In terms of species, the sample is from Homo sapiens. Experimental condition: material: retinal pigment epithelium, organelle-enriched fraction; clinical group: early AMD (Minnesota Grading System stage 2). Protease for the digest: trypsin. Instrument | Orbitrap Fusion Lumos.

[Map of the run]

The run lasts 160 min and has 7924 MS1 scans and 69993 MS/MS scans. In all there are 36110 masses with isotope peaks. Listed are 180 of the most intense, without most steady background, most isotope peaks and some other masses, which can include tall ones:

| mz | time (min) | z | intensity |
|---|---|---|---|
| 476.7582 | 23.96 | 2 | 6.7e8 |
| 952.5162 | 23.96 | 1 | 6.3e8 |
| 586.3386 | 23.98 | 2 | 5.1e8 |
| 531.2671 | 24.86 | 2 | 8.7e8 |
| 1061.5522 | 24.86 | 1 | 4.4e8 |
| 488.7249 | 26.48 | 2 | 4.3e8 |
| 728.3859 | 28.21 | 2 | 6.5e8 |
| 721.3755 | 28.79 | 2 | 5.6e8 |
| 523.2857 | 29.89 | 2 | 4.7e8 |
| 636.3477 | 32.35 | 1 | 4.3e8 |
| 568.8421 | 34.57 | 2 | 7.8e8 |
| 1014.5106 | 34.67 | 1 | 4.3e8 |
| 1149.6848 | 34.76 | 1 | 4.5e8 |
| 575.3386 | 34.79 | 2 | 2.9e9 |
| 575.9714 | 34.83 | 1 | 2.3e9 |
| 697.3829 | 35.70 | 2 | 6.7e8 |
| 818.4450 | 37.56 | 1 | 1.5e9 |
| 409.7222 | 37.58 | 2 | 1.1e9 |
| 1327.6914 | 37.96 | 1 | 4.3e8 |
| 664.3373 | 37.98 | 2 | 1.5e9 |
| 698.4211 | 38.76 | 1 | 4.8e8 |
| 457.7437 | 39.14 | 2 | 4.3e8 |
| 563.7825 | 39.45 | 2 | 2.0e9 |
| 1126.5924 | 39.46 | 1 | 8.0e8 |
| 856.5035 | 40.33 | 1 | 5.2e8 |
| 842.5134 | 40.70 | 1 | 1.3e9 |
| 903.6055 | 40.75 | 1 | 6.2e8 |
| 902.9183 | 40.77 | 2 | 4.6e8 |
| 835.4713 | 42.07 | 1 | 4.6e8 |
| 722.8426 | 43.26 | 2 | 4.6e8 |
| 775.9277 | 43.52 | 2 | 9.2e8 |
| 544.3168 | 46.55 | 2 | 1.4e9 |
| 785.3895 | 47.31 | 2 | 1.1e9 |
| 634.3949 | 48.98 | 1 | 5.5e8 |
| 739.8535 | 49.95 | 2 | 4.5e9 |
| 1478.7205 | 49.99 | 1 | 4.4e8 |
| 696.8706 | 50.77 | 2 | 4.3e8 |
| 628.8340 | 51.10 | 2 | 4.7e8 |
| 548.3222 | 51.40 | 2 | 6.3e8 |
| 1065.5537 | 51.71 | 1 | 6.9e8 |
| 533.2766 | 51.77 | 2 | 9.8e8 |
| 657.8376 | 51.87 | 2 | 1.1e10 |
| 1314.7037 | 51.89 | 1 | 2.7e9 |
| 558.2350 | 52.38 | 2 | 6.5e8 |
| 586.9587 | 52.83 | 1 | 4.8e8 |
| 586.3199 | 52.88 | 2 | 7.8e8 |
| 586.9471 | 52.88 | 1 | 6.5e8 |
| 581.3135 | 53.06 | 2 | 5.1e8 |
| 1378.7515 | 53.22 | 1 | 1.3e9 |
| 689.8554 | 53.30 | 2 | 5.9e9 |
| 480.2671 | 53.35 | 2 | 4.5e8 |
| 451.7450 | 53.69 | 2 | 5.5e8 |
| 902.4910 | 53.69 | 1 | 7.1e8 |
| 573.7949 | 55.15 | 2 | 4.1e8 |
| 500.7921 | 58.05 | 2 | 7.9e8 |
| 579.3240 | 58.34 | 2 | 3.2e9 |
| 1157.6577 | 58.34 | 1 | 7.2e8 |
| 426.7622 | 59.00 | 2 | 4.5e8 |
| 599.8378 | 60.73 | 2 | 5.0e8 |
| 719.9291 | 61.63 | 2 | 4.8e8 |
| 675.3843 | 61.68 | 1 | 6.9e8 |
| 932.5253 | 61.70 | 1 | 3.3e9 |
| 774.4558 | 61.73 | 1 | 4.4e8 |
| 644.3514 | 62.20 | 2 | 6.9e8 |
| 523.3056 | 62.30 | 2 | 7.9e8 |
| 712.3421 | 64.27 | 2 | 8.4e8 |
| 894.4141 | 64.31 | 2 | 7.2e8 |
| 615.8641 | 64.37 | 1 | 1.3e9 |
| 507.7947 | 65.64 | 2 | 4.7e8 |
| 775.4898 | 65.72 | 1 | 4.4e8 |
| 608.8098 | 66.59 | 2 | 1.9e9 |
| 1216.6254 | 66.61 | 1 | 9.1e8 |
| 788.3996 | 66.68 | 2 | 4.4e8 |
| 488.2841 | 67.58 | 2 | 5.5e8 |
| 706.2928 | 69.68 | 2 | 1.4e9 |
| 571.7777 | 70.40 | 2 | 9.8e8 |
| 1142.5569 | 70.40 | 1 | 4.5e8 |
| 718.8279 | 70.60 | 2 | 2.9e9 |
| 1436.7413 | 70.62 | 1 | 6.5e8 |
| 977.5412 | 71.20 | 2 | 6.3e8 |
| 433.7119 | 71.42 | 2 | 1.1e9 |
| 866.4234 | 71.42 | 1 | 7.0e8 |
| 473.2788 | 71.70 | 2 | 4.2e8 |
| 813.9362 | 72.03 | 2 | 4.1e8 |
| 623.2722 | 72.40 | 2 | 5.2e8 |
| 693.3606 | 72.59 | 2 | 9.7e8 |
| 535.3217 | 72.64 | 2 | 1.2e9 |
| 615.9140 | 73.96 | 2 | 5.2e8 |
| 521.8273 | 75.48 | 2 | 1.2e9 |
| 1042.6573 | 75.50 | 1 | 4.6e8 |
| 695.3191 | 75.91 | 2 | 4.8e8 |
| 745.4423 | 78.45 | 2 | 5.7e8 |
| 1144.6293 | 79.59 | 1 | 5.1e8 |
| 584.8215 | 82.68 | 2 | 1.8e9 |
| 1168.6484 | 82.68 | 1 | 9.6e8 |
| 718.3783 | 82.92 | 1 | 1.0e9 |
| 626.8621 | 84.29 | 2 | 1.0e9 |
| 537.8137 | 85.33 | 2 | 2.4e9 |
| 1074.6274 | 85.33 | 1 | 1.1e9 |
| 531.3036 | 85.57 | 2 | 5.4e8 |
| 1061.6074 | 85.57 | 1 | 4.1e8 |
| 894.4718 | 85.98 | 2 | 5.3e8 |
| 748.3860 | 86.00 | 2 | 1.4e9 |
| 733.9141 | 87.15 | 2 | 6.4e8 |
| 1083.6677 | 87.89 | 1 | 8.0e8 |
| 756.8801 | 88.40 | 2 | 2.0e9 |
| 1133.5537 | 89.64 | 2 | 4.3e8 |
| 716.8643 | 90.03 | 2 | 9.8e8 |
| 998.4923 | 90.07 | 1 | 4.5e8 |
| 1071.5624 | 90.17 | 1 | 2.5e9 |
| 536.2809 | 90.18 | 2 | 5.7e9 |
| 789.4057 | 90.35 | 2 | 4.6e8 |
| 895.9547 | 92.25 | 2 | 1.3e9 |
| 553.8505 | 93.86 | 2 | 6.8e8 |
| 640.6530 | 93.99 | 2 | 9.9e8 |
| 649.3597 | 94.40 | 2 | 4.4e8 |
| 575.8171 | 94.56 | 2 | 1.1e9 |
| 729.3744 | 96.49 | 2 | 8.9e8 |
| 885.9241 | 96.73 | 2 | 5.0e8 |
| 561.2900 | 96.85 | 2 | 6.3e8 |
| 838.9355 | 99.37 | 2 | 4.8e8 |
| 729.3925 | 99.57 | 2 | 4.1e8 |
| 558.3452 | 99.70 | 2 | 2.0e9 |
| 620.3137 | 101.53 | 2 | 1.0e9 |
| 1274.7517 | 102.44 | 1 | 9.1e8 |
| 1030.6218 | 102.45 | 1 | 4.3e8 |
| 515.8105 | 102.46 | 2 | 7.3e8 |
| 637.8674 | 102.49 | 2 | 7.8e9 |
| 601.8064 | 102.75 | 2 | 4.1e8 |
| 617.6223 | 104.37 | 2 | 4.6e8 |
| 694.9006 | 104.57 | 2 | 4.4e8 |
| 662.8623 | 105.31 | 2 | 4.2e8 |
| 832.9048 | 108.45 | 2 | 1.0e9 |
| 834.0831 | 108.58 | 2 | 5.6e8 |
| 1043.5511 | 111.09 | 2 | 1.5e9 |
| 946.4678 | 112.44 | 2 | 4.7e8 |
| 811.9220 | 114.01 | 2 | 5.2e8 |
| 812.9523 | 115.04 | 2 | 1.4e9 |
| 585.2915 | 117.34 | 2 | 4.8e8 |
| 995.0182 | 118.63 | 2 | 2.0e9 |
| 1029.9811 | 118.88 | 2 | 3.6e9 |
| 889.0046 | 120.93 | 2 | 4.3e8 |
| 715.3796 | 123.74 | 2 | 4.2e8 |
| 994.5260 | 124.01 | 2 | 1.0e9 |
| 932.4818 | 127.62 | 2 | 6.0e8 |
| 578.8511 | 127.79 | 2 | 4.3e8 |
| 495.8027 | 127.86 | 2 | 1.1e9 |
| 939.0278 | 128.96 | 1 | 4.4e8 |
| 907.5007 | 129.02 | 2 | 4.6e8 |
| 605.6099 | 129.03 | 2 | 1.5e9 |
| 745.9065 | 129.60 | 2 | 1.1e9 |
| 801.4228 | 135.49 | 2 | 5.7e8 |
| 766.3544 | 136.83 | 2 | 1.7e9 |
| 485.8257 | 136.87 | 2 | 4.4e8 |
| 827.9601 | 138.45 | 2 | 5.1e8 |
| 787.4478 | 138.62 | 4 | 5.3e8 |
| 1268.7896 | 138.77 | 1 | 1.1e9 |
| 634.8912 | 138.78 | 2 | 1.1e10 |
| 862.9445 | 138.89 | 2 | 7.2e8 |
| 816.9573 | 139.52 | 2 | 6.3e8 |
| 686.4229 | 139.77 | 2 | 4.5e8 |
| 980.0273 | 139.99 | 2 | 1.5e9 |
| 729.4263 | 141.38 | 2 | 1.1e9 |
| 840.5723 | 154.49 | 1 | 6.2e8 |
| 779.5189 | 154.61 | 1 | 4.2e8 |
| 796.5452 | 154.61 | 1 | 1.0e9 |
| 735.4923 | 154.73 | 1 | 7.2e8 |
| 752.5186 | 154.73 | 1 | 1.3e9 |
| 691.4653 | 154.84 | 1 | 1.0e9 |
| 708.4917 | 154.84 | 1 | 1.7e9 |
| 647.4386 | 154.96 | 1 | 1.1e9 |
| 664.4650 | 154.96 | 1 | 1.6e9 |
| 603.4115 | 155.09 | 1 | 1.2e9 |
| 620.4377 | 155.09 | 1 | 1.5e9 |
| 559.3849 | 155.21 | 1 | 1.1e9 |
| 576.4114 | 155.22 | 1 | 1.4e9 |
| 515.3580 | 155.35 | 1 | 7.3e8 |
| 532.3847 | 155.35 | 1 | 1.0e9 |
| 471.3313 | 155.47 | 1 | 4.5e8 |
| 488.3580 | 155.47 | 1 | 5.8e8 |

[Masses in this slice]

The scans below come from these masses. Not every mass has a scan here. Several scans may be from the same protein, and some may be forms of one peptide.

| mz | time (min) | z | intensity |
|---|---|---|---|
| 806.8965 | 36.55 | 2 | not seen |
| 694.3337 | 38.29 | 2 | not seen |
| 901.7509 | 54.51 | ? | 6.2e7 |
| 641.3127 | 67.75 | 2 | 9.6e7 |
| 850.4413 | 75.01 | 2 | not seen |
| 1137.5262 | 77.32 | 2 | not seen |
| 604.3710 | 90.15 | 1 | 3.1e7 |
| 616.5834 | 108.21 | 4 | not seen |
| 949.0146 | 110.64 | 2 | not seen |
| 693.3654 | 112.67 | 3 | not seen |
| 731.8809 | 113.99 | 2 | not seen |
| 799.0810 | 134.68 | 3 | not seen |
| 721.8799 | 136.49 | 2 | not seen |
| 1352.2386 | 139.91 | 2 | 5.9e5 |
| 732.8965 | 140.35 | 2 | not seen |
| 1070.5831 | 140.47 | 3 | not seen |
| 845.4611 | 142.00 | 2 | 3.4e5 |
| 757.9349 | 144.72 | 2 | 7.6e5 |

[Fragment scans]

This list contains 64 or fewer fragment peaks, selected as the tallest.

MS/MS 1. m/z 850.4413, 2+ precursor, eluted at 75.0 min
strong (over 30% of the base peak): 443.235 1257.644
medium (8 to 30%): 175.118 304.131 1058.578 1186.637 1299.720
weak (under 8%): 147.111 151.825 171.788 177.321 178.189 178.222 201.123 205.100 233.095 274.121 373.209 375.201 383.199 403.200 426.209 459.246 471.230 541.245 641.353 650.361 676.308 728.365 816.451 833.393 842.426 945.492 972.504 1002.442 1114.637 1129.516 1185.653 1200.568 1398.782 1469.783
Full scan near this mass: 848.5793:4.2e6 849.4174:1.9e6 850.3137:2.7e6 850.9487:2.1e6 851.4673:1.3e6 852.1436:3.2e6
Shortlist: {"IRELESMIGIDPGNR": 0.90}
Source protein: D-glutamate cyclase, mitochondrial (DGLUCY, Q7Z3D6)
Annotation: 175.12 y1; 426.21 y4-NH3; 443.24 y4; 641.35 b5; 728.37 y7; 972.50 b8; 1257.64 b11

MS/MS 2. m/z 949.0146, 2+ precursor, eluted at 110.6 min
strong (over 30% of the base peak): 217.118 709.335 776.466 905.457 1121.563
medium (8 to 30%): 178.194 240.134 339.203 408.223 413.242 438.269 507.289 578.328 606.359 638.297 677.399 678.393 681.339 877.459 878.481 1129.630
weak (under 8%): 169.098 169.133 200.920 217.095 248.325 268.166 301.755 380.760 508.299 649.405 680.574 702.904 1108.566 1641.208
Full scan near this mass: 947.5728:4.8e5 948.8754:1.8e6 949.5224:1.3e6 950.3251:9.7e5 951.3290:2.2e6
Shortlist: {"VAPAPAAVVPPTGPGMAPVPT": 0.90}
Source protein: Dihydrolipoyllysine-residue acetyltransferase component of pyruvate dehydrogenase complex, mitochondrial (DLAT, P10515)
Annotation: 169.10 AP internal; 217.12 y2; 240.13 APA internal; 268.17 b3; 339.20 b4; 408.22 PAPAA internal; 413.24 y4; 438.27 PAAVV internal; 507.29 b6; 578.33 b7; 649.41 a8; 677.40 b8; 776.47 b9; 1121.56 y12

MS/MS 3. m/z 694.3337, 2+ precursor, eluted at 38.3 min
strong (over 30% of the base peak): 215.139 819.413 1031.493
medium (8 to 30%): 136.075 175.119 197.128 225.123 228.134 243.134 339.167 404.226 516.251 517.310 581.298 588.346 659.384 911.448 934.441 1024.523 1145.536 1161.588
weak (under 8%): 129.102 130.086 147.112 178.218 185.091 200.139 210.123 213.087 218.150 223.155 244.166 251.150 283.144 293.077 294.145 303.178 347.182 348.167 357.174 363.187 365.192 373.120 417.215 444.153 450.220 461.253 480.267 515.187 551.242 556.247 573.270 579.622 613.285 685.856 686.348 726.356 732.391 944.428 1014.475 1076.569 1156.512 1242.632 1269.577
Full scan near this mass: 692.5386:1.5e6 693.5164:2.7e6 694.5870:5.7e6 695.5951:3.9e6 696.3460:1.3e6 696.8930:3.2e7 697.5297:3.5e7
Shortlist: {"EINPDC(cam)AAITQR": 0.99}
Source protein: Catechol O-methyltransferase (COMT, P21964)
Annotation: 175.12 y1; 185.09 PD-CO internal; 200.14 IN-CO internal; 213.09 PD internal; 215.14 a2; 225.12 b2-H2O; 228.13 IN internal; 243.13 b2; 303.18 y2; 339.17 b3-H2O; 357.17 b3; 373.12 PDC(cam) internal; 404.23 y3; 444.15 PDC(cam)A internal; 516.25 y9 2+; 517.31 y4; 551.24 b5-H2O; 573.27 y10 2+; 588.35 y5; 659.38 y6; 819.41 y7; 934.44 y8; 1014.48 y9-NH3; 1031.49 y9; 1145.54 y10

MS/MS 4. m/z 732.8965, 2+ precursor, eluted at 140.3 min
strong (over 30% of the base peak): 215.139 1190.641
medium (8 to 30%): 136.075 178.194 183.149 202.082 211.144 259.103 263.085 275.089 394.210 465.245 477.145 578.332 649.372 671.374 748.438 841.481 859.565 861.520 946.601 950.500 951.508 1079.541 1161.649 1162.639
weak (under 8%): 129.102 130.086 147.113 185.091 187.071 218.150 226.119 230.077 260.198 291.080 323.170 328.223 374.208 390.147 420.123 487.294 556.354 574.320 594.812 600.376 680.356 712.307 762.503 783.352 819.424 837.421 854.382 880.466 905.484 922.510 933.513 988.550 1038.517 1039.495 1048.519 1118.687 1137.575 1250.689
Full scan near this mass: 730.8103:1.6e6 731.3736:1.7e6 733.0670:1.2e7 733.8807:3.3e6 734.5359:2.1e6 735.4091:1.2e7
Shortlist: {"NSGMPPGAAAIAVLPV": 0.99}
Source protein: Dihydropteridine reductase (QDPR, P09417)
Annotation: 202.08 b2; 215.14 y2; 226.12 PGA internal; 259.10 b3; 323.17 PPGA internal; 328.22 y3; 390.15 b4; 394.21 PPGAA internal; 465.25 PPGAAA internal; 712.31 b8; 783.35 b9; 854.38 b10; 1038.52 b12; 1137.58 b13

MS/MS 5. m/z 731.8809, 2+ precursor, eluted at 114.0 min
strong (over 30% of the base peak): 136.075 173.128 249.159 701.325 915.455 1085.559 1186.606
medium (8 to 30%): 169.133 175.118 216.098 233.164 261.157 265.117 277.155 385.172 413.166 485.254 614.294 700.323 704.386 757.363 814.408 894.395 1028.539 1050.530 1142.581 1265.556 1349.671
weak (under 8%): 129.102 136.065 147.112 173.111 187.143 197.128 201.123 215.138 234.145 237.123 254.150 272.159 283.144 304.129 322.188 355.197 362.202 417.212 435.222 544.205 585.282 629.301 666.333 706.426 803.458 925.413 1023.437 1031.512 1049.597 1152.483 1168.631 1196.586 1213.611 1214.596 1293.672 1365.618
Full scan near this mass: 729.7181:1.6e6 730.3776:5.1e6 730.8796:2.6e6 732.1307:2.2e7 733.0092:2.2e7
Shortlist: {"IYTGITLSEYFR": 0.99}
Source protein: V-type proton ATPase catalytic subunit A (ATP6V1A, P38606)
Annotation: 136.08 imm Y; 173.13 LS-CO internal; 175.12 y1; 187.14 IT-CO internal; 197.13 IT-H2O internal; 201.12 LS internal; 215.14 IT internal; 237.12 YT-CO internal; 249.16 a2; 254.15 TGI-H2O internal; 265.12 YT internal; 272.16 TGI internal; 277.16 b2; 322.19 y2; 417.21 b4-H2O; 435.22 b4; 485.25 y3; 614.29 y4; 666.33 y11-H2O 2+; 701.33 y5; 814.41 y6; 915.46 y7; 1028.54 y8; 1085.56 y9; 1186.61 y10; 1349.67 y11

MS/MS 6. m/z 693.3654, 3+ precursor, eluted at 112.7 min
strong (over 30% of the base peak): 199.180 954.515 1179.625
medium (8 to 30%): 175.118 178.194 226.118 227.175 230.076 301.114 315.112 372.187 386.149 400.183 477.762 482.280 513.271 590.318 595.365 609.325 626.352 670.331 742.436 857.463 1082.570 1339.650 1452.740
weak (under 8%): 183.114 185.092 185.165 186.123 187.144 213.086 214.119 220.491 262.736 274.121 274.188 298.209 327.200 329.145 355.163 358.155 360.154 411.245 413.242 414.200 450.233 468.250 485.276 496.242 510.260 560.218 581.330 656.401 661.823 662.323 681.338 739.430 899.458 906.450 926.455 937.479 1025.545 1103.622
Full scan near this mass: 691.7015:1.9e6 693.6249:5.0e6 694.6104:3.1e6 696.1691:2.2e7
Shortlist: {"LLADNVIC(cam)PGAPDFLAHVR": 0.99}
Source protein: Catechol O-methyltransferase (COMT, P21964)
Annotation: 175.12 y1; 185.09 PD-CO internal; 186.12 NV-CO internal; 199.18 a2; 213.09 PD internal; 214.12 NV internal; 226.12 PGA internal; 227.18 b2; 230.08 DN internal; 274.12 IC(cam) internal; 274.19 y2; 298.21 b3; 301.11 ADN internal; 315.11 C(cam)PG internal; 327.20 NVI internal; 329.15 DNV internal; 360.15 PDF internal; 386.15 C(cam)PGA internal; 400.18 ADNV internal; 411.25 y3; 413.24 b4; 414.20 LADN internal; 477.76 y8 2+; 482.28 y4; 510.26 b5-NH3; 513.27 y9 2+; 590.32 y11 2+; 595.37 y5; 609.33 b6-NH3; 626.35 b6; 661.82 y12-NH3 2+; 662.32 y12-NH3 2+ isotope; 670.33 y12 2+; 681.34 PDFLAH internal; 739.43 b7; 742.44 y6; 857.46 y7; 899.46 b8; 926.46 y17 2+; 937.48 y8-NH3; 954.52 y8; 1025.55 y9; 1082.57 y10; 1179.63 y11; 1339.65 y12; 1452.74 y13

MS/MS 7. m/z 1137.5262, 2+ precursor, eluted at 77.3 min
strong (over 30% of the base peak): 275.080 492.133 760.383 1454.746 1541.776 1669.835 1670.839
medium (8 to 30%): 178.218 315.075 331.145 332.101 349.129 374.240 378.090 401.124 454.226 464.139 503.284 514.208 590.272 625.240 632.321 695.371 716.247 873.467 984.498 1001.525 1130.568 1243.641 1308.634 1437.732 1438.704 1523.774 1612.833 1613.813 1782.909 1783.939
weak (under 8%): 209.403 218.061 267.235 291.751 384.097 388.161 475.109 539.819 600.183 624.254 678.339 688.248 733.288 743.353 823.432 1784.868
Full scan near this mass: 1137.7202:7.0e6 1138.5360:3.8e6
Shortlist: {"NC(cam)GC(cam)LGASPNLEQLQEENLK": 0.99}
Source protein: Arginine--tRNA ligase, cytoplasmic (RARS1, P54136)
Annotation: 218.06 C(cam)G internal; 275.08 b2; 315.08 b3-NH3; 331.15 GC(cam)L internal; 332.10 b3; 374.24 y3; 378.09 C(cam)GC(cam) internal; 454.23 PNLE internal; 464.14 a4; 475.11 b4-NH3; 492.13 b4; 503.28 y4; 632.32 y5; 695.37 PNLEQL internal; 716.25 b7-NH3; 743.35 y6-NH3; 760.38 y6; 873.47 y7; 984.50 y8-NH3; 1001.53 y8; 1130.57 y9; 1243.64 y10; 1437.73 y12-NH3; 1454.75 y12; 1523.77 y13-H2O; 1541.78 y13; 1612.83 y14; 1669.84 y15; 1670.84 y15 isotope; 1782.91 y16

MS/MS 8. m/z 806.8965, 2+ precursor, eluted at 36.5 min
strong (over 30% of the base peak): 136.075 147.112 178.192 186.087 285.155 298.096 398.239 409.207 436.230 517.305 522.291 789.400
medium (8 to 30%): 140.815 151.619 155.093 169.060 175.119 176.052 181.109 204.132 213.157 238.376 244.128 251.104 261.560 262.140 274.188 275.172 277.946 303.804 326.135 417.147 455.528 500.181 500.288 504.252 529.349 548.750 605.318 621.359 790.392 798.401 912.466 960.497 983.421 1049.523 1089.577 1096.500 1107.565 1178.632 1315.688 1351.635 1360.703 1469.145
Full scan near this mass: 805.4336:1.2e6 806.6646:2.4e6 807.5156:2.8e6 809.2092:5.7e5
Shortlist: {"HC(cam)HAAAATYILEAGK": 0.99}
Source protein: COMM domain-containing protein 3 (COMMD3, Q9UBI1)
Annotation: 136.08 imm Y; 147.11 y1; 204.13 y2; 244.13 AAT internal; 275.17 y3; 285.16 AAAA internal; 298.10 b2; 417.15 b3-H2O; 517.31 y5; 548.75 b10 2+; 798.40 prec-NH3 2+; 983.42 b9; 1089.58 y11-H2O; 1096.50 b10; 1178.63 y12; 1315.69 y13

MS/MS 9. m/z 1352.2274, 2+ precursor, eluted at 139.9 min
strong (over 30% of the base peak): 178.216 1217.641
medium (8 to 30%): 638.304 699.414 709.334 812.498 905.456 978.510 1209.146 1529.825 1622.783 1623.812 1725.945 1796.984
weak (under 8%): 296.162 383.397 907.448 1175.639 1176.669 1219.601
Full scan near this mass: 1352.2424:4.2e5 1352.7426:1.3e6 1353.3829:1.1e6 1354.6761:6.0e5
Shortlist: {"AVVPPTGPGMAPVPTGVFTDIPISNIR": 0.90}
Source protein: Dihydrolipoyllysine-residue acetyltransferase component of pyruvate dehydrogenase complex, mitochondrial (DLAT, P10515)
Annotation: 296.16 PPT internal; 699.41 y6; 812.50 y7; 978.51 b11; 1175.64 y10; 1217.64 y24 2+; 1529.83 y14; 1725.95 y16; 1796.98 y17

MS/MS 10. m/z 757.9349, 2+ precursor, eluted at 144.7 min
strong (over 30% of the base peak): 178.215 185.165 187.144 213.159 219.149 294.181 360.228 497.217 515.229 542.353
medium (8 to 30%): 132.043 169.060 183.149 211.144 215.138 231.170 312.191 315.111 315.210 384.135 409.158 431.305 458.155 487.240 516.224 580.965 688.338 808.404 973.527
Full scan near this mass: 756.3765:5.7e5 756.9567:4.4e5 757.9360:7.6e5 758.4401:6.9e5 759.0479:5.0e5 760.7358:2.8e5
Shortlist: {"IVFVPGC(cam)SIPLTIV": 0.80}
Source protein: Arginine--tRNA ligase, cytoplasmic (RARS1, P54136), if the peptide is right
Annotation: 185.17 a2; 213.16 b2; 231.17 y2; 294.18 PLT-H2O internal; 312.19 PLT internal; 315.11 PGC(cam) internal; 360.23 b3; 515.23 PGC(cam)SI internal; 542.35 y5

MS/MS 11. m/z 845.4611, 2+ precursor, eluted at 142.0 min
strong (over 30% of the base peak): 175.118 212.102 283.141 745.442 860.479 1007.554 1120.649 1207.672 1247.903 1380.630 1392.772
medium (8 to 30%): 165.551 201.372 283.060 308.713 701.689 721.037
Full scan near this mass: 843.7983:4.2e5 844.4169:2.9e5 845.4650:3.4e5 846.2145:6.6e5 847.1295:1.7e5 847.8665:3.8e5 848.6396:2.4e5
Shortlist: {"ISPNASLFDAVSSLIR": 0.90}
Source protein: 5'-AMP-activated protein kinase subunit gamma-1 (PRKAG1, P54619)
Annotation: 175.12 y1; 212.10 PN internal; 283.14 PNA internal; 745.44 y7; 860.48 y8; 1007.55 y9; 1120.65 y10; 1207.67 y11; 1392.77 y13

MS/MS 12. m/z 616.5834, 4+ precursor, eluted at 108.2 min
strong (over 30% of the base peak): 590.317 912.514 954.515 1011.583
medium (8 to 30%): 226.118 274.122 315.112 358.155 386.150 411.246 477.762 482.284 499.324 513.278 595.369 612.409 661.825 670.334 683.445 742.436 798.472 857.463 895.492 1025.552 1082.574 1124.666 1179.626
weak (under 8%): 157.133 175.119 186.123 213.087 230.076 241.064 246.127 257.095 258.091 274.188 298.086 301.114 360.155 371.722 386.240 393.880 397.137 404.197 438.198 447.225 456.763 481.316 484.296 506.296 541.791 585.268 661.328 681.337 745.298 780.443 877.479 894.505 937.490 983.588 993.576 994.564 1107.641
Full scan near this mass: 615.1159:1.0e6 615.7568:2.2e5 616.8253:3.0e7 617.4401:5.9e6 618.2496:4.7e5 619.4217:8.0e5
Compared with scan 6, the neutral mass is about 385.23 Da heavier. Recurring here: that scan's y8, y8 2+, y9, y9 2+, y10, y11, y11 2+ and y12 2+. Shifted by that mass: scan 6's b2 to 612.41 (b6 here), b3 to 683.45 (b7 here), b4 to 798.47 (b8 here), b6 to 1011.58 (b10 here), b7 to 1124.67 (b11 here).
Shortlist: {"KGTVLLADNVIC(cam)PGAPDFLAHVR": 0.99}
Source protein: Catechol O-methyltransferase (COMT, P21964)
Annotation: 175.12 y1; 186.12 b2; 213.09 PD internal; 226.12 PGA internal; 230.08 DN internal; 246.13 IC(cam)-CO internal; 258.09 C(cam)P internal; 274.12 IC(cam) internal; 274.19 y2; 301.11 ADN internal; 315.11 C(cam)PG internal; 360.16 PDF internal; 371.72 y6 2+; 386.15 C(cam)PGA internal; 386.24 b4; 393.88 y11 3+; 411.25 y3; 438.20 PGAPD internal; 447.23 y12 3+; 456.76 b9 2+; 477.76 y8 2+; 481.32 b5-H2O; 482.28 y4; 499.32 b5; 506.30 b10 2+; 513.28 y9 2+; 541.79 y10 2+; 585.27 PGAPDF internal; 590.32 y11 2+; 595.37 y5; 612.41 b6; 661.33 y12-H2O 2+; 661.83 y12-NH3 2+; 670.33 y12 2+; 681.34 PDFLAH internal; 683.45 b7; 742.44 y6; 798.47 b8; 857.46 y7; 894.51 b9-H2O; 895.49 b9-NH3; 912.51 b9; 937.49 y8-NH3; 954.52 y8; 983.59 a10; 993.58 b10-H2O; 994.56 b10-NH3; 1011.58 b10; 1025.55 y9; 1082.57 y10; 1107.64 b11-NH3; 1124.67 b11; 1179.63 y11

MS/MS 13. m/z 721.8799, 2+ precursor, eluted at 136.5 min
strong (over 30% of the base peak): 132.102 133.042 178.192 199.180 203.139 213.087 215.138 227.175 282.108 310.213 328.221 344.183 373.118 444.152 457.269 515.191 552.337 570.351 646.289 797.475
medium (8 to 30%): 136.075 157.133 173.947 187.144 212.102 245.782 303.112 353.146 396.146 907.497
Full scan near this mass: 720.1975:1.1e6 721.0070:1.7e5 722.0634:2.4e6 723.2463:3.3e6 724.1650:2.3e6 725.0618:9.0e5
Shortlist: {"LITIEINPDC(cam)AAI": 0.99}
Source protein: Catechol O-methyltransferase (COMT, P21964)
Annotation: 132.10 y1; 133.04 imm C(cam); 187.14 IT-CO internal; 199.18 a2; 203.14 y2; 212.10 NP internal; 213.09 PD internal; 215.14 IT internal; 227.18 b2; 303.11 C(cam)AA internal; 310.21 b3-H2O; 328.22 b3; 344.18 TIE internal; 373.12 PDC(cam) internal; 444.15 PDC(cam)A internal; 457.27 ITIE internal; 515.19 PDC(cam)AA internal; 552.34 b5-H2O; 570.35 b5; 646.29 y6; 797.48 b7

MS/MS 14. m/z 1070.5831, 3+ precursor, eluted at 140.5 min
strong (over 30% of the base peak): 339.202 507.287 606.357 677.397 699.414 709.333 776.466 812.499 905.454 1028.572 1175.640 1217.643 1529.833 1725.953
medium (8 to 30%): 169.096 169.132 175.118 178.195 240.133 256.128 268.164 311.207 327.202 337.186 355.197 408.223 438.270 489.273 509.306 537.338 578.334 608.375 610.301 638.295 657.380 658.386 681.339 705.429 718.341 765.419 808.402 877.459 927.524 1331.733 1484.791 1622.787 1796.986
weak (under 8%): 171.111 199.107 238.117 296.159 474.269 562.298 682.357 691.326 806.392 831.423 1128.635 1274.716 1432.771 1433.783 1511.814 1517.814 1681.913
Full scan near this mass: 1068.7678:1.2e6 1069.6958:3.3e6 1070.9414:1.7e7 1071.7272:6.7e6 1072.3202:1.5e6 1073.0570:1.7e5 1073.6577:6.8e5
Compared with scan 9, this peptide measures about 506.29 Da heavier. Recurring here: that scan's y6, y7, y10, y14, y16, y17 and y24 2+. Shifted by that mass: that scan's b11 to 1484.79 (b17 here).
Shortlist: {"VAPAPAAVVPPTGPGMAPVPTGVFTDIPISNIR": 0.99}
Source protein: Dihydrolipoyllysine-residue acetyltransferase component of pyruvate dehydrogenase complex, mitochondrial (DLAT, P10515)
Annotation: 169.10 AP internal; 171.11 b2; 175.12 y1; 199.11 PT internal; 238.12 PTG-H2O internal; 240.13 APA internal; 256.13 PTG internal; 268.16 b3; 296.16 PPT internal; 311.21 a4; 337.19 APAP internal; 339.20 b4; 355.20 VPTG internal; 408.22 PAPAA internal; 438.27 PAAVV internal; 489.27 y4; 507.29 b6; 578.33 b7; 677.40 b8; 699.41 y6; 765.42 y14 2+; 776.47 b9; 812.50 y7; 927.52 y8; 1028.57 y9; 1128.64 b13; 1175.64 y10; 1217.64 y24 2+; 1274.72 y11; 1331.73 y12; 1432.77 y13; 1433.78 y13 isotope; 1484.79 b17; 1511.81 y14-H2O; 1529.83 y14; 1725.95 y16; 1796.99 y17

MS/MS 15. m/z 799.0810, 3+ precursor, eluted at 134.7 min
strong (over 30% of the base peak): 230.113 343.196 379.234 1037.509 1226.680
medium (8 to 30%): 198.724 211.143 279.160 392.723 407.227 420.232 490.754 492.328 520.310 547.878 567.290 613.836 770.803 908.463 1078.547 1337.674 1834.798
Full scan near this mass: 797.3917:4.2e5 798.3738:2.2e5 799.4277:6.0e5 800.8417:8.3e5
Shortlist: {"TQIPILTYQGGSVEAAQAFLC(cam)K": 0.90}
Source protein: D-glutamate cyclase, mitochondrial (DGLUCY, Q7Z3D6)
Annotation: 211.14 IP internal; 230.11 b2; 343.20 b3; 420.23 y3; 567.29 y4; 908.46 y8; 1037.51 y9; 1337.67 y13

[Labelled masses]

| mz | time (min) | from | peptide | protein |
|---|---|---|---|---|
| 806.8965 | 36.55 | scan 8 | HC(cam)HAAAATYILEAGK | COMMD3 |
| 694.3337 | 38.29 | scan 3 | EINPDC(cam)AAITQR | COMT |
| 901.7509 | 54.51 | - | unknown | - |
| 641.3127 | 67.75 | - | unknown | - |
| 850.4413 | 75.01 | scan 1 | IRELESMIGIDPGNR | DGLUCY |
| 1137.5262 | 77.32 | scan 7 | NC(cam)GC(cam)LGASPNLEQLQEENLK | RARS1 |
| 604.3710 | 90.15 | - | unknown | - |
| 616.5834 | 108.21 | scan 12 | KGTVLLADNVIC(cam)PGAPDFLAHVR | COMT |
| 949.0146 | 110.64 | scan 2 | VAPAPAAVVPPTGPGMAPVPT | DLAT |
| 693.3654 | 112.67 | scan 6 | LLADNVIC(cam)PGAPDFLAHVR | COMT |
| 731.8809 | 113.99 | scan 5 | IYTGITLSEYFR | ATP6V1A |
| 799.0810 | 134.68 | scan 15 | TQIPILTYQGGSVEAAQAFLC(cam)K | DGLUCY |
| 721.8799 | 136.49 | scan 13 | LITIEINPDC(cam)AAI | COMT |
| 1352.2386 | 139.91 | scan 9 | AVVPPTGPGMAPVPTGVFTDIPISNIR | DLAT |
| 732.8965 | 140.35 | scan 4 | NSGMPPGAAAIAVLPV | QDPR |
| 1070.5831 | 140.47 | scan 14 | VAPAPAAVVPPTGPGMAPVPTGVFTDIPISNIR | DLAT |
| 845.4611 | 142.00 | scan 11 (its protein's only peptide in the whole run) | ISPNASLFDAVSSLIR | PRKAG1 (rests on one peptide) |
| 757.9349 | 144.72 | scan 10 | IVFVPGC(cam)SIPLTIV (uncertain) | RARS1, if the peptide is right |

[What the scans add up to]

- Scans 1 and 15: 2 peptides of D-glutamate cyclase, mitochondrial (DGLUCY, Q7Z3D6). These scans cover residues 295-309 and 398-419 of its 616 residues.
- Scans 2, 9 and 14: 3 peptides of Dihydrolipoyllysine-residue acetyltransferase component of pyruvate dehydrogenase complex, mitochondrial (DLAT, P10515). These scans cover residues 397-429 of its 647 residues.
- Scans 3, 6, 12 and 13: 4 peptides of Catechol O-methyltransferase (COMT, P21964). These scans cover residues 136-151 and 212-234 of its 271 residues.